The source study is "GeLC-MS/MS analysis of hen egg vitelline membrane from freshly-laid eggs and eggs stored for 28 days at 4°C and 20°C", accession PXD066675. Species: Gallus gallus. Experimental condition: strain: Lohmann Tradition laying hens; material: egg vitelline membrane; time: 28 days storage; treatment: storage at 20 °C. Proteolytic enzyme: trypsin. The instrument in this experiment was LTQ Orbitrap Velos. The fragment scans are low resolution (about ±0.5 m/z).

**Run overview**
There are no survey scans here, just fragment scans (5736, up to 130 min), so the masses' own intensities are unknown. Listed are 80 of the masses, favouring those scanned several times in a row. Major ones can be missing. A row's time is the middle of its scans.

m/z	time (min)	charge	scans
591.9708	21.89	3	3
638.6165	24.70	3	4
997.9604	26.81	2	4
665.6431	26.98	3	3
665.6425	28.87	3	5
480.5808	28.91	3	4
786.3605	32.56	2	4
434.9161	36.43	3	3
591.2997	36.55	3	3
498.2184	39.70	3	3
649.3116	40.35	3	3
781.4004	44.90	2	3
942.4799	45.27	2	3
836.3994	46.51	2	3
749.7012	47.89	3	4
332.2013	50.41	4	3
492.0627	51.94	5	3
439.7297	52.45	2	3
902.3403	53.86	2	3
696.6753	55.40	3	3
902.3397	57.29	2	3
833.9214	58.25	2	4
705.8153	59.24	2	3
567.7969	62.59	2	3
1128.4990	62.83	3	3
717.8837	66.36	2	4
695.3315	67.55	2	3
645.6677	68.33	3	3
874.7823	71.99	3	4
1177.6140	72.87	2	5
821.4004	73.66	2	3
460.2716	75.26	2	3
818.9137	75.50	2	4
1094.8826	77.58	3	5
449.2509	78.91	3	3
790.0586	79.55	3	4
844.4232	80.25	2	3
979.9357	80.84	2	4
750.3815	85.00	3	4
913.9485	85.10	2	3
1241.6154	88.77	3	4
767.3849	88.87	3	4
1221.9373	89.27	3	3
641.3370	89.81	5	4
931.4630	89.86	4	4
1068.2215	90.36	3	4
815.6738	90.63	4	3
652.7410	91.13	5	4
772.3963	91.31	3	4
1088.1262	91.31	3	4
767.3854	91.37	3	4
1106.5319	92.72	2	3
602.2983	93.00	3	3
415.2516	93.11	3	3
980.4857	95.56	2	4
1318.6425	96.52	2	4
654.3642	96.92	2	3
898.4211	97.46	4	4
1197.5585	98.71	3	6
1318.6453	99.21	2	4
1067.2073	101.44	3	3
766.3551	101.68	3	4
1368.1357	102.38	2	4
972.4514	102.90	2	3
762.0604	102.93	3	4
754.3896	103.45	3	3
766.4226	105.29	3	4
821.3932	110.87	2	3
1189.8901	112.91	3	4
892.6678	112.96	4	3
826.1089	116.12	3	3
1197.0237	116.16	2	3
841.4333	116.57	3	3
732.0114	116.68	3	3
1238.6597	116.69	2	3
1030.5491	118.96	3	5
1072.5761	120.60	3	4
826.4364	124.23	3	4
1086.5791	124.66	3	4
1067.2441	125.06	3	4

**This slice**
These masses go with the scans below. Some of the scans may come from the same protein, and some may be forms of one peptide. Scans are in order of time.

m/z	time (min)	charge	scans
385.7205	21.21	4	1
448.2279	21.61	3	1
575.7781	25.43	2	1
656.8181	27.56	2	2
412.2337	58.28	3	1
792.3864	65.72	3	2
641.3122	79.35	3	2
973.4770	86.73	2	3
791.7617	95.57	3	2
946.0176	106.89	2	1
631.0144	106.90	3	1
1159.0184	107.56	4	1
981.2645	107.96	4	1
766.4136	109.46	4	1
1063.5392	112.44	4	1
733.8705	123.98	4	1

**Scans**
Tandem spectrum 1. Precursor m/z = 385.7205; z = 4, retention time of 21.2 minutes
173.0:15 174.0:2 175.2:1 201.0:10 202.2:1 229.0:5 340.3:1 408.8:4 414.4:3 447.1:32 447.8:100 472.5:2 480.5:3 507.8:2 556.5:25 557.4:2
What each peak is: 447.1 y12(3+); 556.5 y10(2+); 173.0 a2; 201.0 b2; 480.5 y13(3+); 414.4 y11(3+); 507.8 y9(2+)
Candidates, best first:
  TVVEPADRNAAIKR (99%)
Source protein: Vitellogenin-2 (VTG2, P02845)

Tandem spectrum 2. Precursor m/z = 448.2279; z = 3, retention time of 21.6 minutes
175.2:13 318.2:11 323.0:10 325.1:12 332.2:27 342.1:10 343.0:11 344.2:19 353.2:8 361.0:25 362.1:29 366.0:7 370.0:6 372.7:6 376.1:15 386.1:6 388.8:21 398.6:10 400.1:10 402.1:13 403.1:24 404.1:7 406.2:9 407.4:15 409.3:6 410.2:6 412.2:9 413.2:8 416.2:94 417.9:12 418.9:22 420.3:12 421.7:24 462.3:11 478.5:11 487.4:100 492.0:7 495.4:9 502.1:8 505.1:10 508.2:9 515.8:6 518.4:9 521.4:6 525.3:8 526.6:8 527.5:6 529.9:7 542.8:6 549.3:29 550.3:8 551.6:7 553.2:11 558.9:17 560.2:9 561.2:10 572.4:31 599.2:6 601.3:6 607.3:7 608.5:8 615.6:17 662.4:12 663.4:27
What each peak is: -
Candidates, best first: unknown

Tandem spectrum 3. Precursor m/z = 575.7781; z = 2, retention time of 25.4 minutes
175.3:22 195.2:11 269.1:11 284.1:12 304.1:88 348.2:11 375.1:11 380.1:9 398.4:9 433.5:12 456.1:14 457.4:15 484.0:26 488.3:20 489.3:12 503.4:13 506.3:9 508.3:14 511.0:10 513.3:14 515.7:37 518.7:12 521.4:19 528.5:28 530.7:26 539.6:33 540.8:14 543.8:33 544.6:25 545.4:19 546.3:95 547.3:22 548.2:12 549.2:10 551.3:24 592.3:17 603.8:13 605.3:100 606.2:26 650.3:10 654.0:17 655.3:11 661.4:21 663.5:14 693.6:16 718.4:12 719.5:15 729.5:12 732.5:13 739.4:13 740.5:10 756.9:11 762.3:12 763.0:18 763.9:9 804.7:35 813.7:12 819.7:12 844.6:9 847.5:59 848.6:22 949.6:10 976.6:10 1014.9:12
What each peak is: 605.3 b4; 546.3 y4; 304.1 y2 or b2; 847.5 y6; 606.2 b4 iso1; 547.3 y4 iso1; 175.3 y1; 848.6 y6 iso1; 661.4 y5; 718.4 b5
Candidates, best first:
  RFE[Carbamidomethyl]DLEER (30%)
Source protein: Clusterin (CLU, A0A8V0Y0J2), if the peptide is right

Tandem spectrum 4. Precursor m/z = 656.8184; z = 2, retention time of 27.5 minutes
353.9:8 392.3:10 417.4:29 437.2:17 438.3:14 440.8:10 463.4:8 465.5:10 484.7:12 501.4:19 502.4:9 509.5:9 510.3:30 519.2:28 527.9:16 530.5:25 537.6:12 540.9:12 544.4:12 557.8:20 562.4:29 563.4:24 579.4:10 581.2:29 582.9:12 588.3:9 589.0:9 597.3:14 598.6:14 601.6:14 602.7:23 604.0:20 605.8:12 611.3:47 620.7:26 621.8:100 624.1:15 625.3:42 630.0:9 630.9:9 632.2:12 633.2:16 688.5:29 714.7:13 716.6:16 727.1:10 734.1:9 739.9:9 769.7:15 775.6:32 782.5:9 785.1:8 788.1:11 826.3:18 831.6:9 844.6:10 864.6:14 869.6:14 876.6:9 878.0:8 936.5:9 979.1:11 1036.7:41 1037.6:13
What each peak is: 625.3 b5; 1036.7 y9; 775.6 y7; 417.4 y3; 688.5 y6; 530.5 y4; 437.2 b3; 601.6 y5; 1037.6 y9 iso1; 876.6 y8
Candidates, best first:
  YIC[Carbamidomethyl]TSSAIQNR (99%)
Source protein: ATP-citrate synthase (RCJMB04_6f14, Q5F3V2)

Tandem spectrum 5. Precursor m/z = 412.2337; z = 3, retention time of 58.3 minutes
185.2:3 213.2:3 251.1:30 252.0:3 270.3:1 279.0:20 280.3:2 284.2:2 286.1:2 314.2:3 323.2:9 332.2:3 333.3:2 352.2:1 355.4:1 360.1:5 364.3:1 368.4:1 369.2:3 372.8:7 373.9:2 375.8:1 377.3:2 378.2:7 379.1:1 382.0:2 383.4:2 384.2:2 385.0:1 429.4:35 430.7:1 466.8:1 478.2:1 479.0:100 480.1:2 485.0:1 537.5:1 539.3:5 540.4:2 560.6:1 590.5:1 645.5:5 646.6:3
What each peak is: 479.0 y8(2+); 429.4 y7(2+); 251.1 a2; 279.0 b2; 323.2 y5(2+); 378.2 b3; 372.8 y6(2+); 360.1 b3-H2O; 645.5 y5; 379.1 b3 iso1
Candidates, best first:
  DYVLVPC[Carbamidomethyl]KLK (98%)
Source protein: OvoglobulinG2 type AA (G2, I0J172)

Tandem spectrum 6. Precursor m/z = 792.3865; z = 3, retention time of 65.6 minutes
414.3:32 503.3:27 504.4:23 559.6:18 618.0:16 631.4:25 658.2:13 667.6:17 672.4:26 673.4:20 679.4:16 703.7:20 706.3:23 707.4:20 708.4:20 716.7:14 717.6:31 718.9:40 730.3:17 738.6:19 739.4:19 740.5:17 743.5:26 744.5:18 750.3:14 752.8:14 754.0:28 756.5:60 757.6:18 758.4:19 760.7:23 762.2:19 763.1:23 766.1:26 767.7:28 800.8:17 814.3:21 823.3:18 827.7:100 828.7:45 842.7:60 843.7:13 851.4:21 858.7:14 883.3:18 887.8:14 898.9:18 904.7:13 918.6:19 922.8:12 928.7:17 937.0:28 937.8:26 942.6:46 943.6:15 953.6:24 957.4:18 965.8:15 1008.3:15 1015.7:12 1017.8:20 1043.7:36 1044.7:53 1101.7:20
What each peak is: 827.7 y7; 842.7 b7; 1044.7 b18(2+); 942.6 y8; 828.7 y7 iso1; 1043.7 y9; 414.3 y7(2+); 717.6 b12(2+); 767.7 y13(2+); 937.0 b16(2+); 503.3 y4; 743.5 b6; 672.4 b5; 631.4 y5; 559.6 b9(2+) or b4; 965.8 y17(2+); 943.6 y8 iso1; 843.7 b7 iso1
Candidates, best first:
  C[Carbamidomethyl]REILAVDC[Carbamidomethyl]SQTDPVQSQLR (99%)
Source protein: Clusterin (CLU, A0A8V0Y0J2)

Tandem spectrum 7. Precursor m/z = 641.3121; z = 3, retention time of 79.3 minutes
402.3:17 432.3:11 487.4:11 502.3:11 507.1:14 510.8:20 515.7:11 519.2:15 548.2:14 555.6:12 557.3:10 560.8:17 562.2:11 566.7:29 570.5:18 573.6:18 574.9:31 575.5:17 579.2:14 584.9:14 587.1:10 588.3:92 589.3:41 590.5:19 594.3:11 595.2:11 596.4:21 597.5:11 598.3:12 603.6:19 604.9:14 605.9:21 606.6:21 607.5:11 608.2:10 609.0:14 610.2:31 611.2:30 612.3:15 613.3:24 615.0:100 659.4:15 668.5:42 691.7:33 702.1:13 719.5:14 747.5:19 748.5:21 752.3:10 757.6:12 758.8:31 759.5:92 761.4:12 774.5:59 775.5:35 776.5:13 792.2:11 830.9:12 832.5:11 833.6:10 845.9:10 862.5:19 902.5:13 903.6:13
What each peak is: 588.3 y4; 774.5 y5; 589.3 y4 iso1; 775.5 y5 iso1; 574.9 b9(2+); 510.8 b8(2+); 402.3 y3; 902.5 y6
Candidates, best first:
  IKEDEYNQQWWNLR (99%)
Source protein: Angiotensin-converting enzyme (ACE, Q10751)

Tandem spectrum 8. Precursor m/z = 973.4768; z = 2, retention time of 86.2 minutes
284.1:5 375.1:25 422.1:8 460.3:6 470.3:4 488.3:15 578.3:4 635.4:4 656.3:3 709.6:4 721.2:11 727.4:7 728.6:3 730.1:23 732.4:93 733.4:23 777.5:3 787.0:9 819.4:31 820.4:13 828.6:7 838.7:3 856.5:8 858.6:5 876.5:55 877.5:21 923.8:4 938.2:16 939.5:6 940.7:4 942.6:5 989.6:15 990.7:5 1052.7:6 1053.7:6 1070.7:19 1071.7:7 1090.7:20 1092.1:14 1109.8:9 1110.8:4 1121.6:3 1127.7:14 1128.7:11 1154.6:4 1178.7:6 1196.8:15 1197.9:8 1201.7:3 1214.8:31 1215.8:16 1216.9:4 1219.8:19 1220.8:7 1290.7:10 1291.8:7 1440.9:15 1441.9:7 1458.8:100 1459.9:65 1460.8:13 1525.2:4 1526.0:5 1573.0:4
What each peak is: 1458.8 y15; 732.4 y7; 1459.9 y15 iso1; 876.5 y9; 819.4 y8; 1214.8 b12; 375.1 b3; 730.1 y15(2+); 733.4 y7 iso1; 877.5 y9 iso1; 1090.7 y11; 1070.7 b10; 1219.8 y12; 1215.8 b12 iso1; 1196.8 b12-H2O; 488.3 b4; 989.6 y10; 1440.9 y15-H2O; 1127.7 b11; 820.4 y8 iso1; 1128.7 b11 iso1; 721.2 y15-H2O(2+); 1290.7 y13; 1109.8 b11-H2O; 1197.9 b12-H2O iso1; 422.1 y3; 856.5 b8; 727.4 b7; 1071.7 b10 iso1; 1291.8 y13 iso1; 1220.8 y12 iso1; 1441.9 y15-H2O iso1; 828.6 a8; 1052.7 b10-H2O; 939.5 b9-H2O; 460.3 a4; 990.7 y10 iso1; 858.6 y9-H2O; 940.7 b9-H2O iso1; 470.3 b4-H2O; 635.4 y6; 1110.8 b11-H2O iso1; 578.3 y5; 728.6 b7 iso1; 1201.7 y12-H2O; 656.3 b6; 838.7 b8-H2O
Candidates, best first:
  TC[Carbamidomethyl]LLPAAETLGSPGGVSC[Carbamidomethyl]R (99%)
Source protein: WAP four-disulfide core domain 2 (WFDC2, A0A8V0YTD7)

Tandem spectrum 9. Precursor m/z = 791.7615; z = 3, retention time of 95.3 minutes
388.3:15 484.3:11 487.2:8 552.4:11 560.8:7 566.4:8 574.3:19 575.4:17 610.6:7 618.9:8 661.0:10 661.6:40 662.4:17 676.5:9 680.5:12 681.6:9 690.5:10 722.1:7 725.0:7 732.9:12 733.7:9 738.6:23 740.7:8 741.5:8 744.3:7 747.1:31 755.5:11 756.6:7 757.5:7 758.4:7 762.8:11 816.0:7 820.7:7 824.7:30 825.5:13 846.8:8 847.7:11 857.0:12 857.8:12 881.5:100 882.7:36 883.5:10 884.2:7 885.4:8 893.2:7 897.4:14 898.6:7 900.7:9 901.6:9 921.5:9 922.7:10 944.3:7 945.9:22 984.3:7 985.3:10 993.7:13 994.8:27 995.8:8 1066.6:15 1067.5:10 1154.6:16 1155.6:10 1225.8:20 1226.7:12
What each peak is: 881.5 y8; 661.6 y6; 882.7 y8 iso1; 747.1 b13(2+); 824.7 y7; 994.8 y9; 945.9 y17(2+); 1225.8 y11; 574.3 y5; 662.4 y6 iso1; 1154.6 y10; 1066.6 y19(2+); 388.3 y3; 897.4 y16(2+); 993.7 b18(2+) or y18-H2O(2+); 680.5 b6; 1226.7 y11 iso1; 857.0 b15(2+); 847.7 y15(2+); 484.3 b4; 1155.6 y10 iso1; 690.5 b12(2+); 900.7 b16(2+); 921.5 b8; 487.2 y4; 995.8 y9 iso1; 610.6 b11(2+); 944.3 b17(2+)
Candidates, best first:
  IQKNPVLQQVAC[Carbamidomethyl]LGYSSVVNR (99%)
Source protein: Vitellogenin-2 (VTG2, P02845)

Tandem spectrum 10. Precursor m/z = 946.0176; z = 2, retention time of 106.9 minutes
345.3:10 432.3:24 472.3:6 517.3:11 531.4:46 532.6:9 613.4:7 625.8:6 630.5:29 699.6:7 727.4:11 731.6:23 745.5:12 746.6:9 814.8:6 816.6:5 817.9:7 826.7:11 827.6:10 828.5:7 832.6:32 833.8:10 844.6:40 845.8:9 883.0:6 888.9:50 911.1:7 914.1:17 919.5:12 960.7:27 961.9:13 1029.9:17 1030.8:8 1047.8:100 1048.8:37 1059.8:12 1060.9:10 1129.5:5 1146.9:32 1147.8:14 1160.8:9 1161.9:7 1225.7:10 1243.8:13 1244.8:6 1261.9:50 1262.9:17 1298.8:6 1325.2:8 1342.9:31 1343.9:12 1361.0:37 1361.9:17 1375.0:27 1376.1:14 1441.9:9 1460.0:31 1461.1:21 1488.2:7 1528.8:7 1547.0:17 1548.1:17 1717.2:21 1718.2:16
What each peak is: 1047.8 y10; 1261.9 y12; 531.4 y5; 844.6 b8; 1048.8 y10 iso1; 1361.0 b13; 832.6 y8; 1146.9 y11; 1460.0 b14; 1342.9 b13-H2O; 630.5 y6 or b6; 960.7 y9; 1375.0 y13; 432.3 y4; 731.6 y7; 1717.2 b17; 1461.1 b14 iso1; 1547.0 b15; 1548.1 b15 iso1; 1262.9 y12 iso1; 1361.9 b13 iso1; 1718.2 b17 iso1; 1147.8 y11 iso1; 1376.1 y13 iso1; 1243.8 b12-H2O or y12-H2O; 961.9 y9 iso1; 745.5 b7; 1059.8 b10; 826.7 b8-H2O; 1160.8 b11; 845.8 b8 iso1; 1441.9 b14-H2O; 613.4 b6-NH3; 1161.9 b11 iso1; 1488.2 y14; 814.8 y8-H2O; 816.6 a8
Candidates, best first:
  AGQFLLDVSQTTVVSGIR (99%)
Source protein: Apovitellenin-1 (P02659)

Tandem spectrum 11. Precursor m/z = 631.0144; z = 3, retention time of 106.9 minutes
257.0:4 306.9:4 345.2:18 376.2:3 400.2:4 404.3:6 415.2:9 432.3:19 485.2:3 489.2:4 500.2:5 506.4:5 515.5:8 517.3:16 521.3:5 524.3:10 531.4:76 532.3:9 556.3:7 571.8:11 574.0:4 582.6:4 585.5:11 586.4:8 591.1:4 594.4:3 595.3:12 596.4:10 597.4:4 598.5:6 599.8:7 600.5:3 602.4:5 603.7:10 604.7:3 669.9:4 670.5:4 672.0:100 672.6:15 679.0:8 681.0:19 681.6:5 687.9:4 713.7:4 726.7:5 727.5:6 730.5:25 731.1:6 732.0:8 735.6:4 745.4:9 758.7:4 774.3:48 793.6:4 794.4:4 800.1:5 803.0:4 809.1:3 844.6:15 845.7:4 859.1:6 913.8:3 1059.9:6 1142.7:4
The same neutral mass as scan 10, in a different charge state and at about the same time. Recurring here: scan 10's b7, b8, y4 and y5.
What each peak is: 672.0 b13-H2O(2+); 531.4 y5; 774.3 b15(2+); 730.5 b14(2+); 432.3 y4; 681.0 b13(2+); 345.2 y3; 517.3 b5; 844.6 b8; 571.8 b11-H2O(2+); 524.3 y10(2+); 532.3 y5 iso1; 415.2 y4-NH3; 745.4 b7; 679.0 y13-H2O(2+); 859.1 b17(2+); 404.3 b4; 727.5 b7-H2O; 521.3 b10-H2O(2+); 602.4 a6; 845.7 b8 iso1; 574.0 y11(2+); 687.9 y13(2+)
Candidates, best first:
  AGQFLLDVSQTTVVSGIR (99%)
Source protein: Apovitellenin-1 (P02659)

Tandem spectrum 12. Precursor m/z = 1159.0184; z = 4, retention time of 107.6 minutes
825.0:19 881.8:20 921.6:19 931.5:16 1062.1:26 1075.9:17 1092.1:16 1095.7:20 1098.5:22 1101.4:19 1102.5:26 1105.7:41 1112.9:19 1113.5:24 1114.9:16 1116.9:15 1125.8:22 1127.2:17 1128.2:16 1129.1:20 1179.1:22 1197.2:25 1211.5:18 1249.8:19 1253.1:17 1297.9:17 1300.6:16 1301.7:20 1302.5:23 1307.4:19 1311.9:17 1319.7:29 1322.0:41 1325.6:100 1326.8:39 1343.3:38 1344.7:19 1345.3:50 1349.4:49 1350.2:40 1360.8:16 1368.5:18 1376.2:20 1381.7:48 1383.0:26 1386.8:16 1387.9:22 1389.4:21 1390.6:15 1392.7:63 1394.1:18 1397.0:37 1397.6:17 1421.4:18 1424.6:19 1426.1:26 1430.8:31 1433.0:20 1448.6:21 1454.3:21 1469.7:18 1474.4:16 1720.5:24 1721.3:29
What each peak is: -
Candidates, best first: unknown

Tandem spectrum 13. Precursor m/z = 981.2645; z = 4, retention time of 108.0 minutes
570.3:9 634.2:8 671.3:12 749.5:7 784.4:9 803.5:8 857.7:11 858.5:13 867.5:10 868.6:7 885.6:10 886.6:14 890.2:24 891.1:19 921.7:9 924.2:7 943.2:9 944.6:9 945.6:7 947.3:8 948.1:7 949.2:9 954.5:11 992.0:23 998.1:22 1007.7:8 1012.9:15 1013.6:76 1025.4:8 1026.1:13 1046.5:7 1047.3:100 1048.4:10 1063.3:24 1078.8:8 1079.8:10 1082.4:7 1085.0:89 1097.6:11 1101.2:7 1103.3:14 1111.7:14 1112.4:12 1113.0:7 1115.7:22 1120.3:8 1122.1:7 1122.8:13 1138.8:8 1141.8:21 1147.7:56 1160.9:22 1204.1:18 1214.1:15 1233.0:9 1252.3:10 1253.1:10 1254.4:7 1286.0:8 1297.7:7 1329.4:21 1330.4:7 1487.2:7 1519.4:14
What each peak is: 1047.3 y18(2+); 890.2 y15(2+); 1204.1 y21(2+); 1111.7 y19(2+) or b22-H2O(2+); 671.3 b7; 954.5 a10 or y16(2+); 885.6 b9; 784.4 b8; 634.2 y5; 1122.1 y30(3+); 749.5 y6
Candidates, best first:
  APDC[Carbamidomethyl]GGILTPLGLSYLAEVSKPHAEVVLRQDLM[Oxidation]AQR as its M+1 isotope (50%)
  APDC[Carbamidomethyl]GGILTPLGLSYLAEVSKPHAEVVLRQ[Deamidated]DLM[Oxidation]AQR (20%)
Deamidation and a 13C precursor both add about 1 Da.
Source protein: OvoglobulinG2 type AA (G2, I0J172), if the peptide is right

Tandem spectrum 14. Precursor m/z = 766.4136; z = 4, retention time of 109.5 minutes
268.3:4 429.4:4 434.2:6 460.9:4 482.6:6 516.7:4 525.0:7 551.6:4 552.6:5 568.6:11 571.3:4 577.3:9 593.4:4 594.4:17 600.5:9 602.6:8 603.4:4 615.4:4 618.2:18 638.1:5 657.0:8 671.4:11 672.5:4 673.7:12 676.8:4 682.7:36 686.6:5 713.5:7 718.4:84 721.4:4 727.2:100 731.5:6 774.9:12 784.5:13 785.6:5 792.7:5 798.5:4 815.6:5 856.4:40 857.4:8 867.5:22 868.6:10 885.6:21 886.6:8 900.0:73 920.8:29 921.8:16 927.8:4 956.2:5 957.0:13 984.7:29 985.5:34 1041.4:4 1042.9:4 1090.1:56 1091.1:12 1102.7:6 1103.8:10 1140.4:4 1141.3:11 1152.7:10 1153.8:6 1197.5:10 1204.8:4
What each peak is: 727.2 y20(3+); 718.4 y13(2+); 1090.1 y20(2+); 856.4 y15(2+); 682.7 y12(2+); 984.7 y18(2+); 920.8 y8; 867.5 b9-H2O; 885.6 b9; 618.2 y11(2+); 921.8 y8 iso1; 784.5 b8; 774.9 y14(2+); 568.6 y10(2+); 671.4 b7; 1152.7 b12; 868.6 b9-H2O iso1; 600.5 y16(3+); 657.0 y18(3+); 886.6 b9 iso1; 525.0 y9(2+); 1153.8 b12 iso1; 686.6 y6; 785.6 b8 iso1; 672.5 b7 iso1; 615.4 y5; 1041.4 y19(2+); 1140.4 y21(2+)
Candidates, best first:
  APDC[Carbamidomethyl]GGILTPLGLSYLAEVSKPHAEVVLR (99%)
Source protein: OvoglobulinG2 type AA (G2, I0J172)

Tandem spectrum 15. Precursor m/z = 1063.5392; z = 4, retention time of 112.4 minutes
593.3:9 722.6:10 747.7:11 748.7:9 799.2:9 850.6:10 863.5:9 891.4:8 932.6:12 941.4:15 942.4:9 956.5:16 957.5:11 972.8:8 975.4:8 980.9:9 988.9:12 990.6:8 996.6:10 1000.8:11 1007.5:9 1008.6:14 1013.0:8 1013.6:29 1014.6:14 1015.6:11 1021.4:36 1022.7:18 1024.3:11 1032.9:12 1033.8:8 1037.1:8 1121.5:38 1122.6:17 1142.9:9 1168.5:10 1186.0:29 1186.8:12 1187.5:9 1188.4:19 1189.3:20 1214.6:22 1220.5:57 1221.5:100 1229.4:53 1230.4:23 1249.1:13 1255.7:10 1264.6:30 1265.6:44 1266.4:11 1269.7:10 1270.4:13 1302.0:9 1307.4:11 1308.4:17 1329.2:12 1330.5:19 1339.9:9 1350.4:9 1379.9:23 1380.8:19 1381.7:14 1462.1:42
What each peak is: 1220.5 y31(3+); 1229.4 y21(2+); 1121.5 y19(2+); 1021.4 y17(2+); 1186.0 b20(2+) or y20(2+); 1013.6 y8; 1379.9 y24(2+); 1330.5 b11; 941.4 b16(2+) or y16(2+); 1014.6 y8 iso1; 1329.2 y23(2+); 722.6 y6; 1255.7 y10; 850.6 y7; 593.3 b5
Candidates, best first:
  GFQIM[Oxidation]PHVQYIYTEASESLC[Carbamidomethyl]GVKLEVNKYQYLITGR (98%)
Source protein: Metalloproteinase inhibitor 3 (TIMP3, P26652)

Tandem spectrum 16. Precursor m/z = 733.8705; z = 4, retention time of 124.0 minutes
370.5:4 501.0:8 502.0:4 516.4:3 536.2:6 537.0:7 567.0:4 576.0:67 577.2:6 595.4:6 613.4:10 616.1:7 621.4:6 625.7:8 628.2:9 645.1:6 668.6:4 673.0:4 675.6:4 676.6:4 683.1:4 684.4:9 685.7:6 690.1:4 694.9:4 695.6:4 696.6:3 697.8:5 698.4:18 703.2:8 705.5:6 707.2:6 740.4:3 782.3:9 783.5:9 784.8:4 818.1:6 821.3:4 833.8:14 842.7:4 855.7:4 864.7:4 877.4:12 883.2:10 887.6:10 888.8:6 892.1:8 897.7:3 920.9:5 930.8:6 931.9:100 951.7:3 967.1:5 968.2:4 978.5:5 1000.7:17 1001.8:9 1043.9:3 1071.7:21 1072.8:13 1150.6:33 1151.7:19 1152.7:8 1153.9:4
What each peak is: 931.9 y15(2+) or b17-H2O(2+); 576.0 y9(2+); 1150.6 y9; 1071.7 b10; 1151.7 y9 iso1; 1000.7 b9; 833.8 y13(2+) or b15-H2O(2+); 1072.8 b10 iso1; 883.2 y14(2+) or b16-H2O(2+); 887.6 b8; 1001.8 b9 iso1; 892.1 b16(2+); 888.8 b8 iso1
Candidates, best first:
  AALLEELFLAPVC[Carbamidomethyl]QQVPAW[Dioxidation]M[Oxidation]DDVLR (35%)
Source protein: OvoglobulinG2 type AA (G2, I0J172), if the peptide is right

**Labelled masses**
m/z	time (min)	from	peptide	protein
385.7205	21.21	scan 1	TVVEPADRNAAIKR	VTG2
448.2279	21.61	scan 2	not assigned	-
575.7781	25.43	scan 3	RFE[Carbamidomethyl]DLEER (only a guess)	CLU, if the peptide is right
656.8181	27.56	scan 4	YIC[Carbamidomethyl]TSSAIQNR	ATP-citrate synthase (Q5F3V2)
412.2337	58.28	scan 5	DYVLVPC[Carbamidomethyl]KLK	OvoglobulinG2 type AA (I0J172)
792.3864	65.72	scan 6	C[Carbamidomethyl]REILAVDC[Carbamidomethyl]SQTDPVQSQLR	CLU
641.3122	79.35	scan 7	IKEDEYNQQWWNLR	ACE
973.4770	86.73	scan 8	TC[Carbamidomethyl]LLPAAETLGSPGGVSC[Carbamidomethyl]R	WFDC2
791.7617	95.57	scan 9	IQKNPVLQQVAC[Carbamidomethyl]LGYSSVVNR	VTG2
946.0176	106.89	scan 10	AGQFLLDVSQTTVVSGIR	Apovitellenin-1 (P02659)
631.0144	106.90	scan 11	AGQFLLDVSQTTVVSGIR	Apovitellenin-1 (P02659)
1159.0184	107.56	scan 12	not assigned	-
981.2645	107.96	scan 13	APDC[Carbamidomethyl]GGILTPLGLSYLAEVSKPHAEVVLRQDLM[Oxidation]AQR as its M+1 isotope (only a guess)	OvoglobulinG2 type AA (I0J172), if the peptide is right
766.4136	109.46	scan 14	APDC[Carbamidomethyl]GGILTPLGLSYLAEVSKPHAEVVLR	OvoglobulinG2 type AA (I0J172)
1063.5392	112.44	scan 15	GFQIM[Oxidation]PHVQYIYTEASESLC[Carbamidomethyl]GVKLEVNKYQYLITGR	TIMP3
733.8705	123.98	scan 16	AALLEELFLAPVC[Carbamidomethyl]QQVPAW[Dioxidation]M[Oxidation]DDVLR (only a guess)	OvoglobulinG2 type AA (I0J172), if the peptide is right

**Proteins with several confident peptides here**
- Scans 1 and 9: 2 peptides of Vitellogenin-2 (VTG2, P02845). These scans cover residues 425-445 and 754-767 of its 1850 residues.
- Scans 5 and 14: 2 peptides of OvoglobulinG2 type AA (G2, I0J172). These scans cover residues 16-44 and 424-433 of its 439 residues. Scans 13 and 16 may belong here too.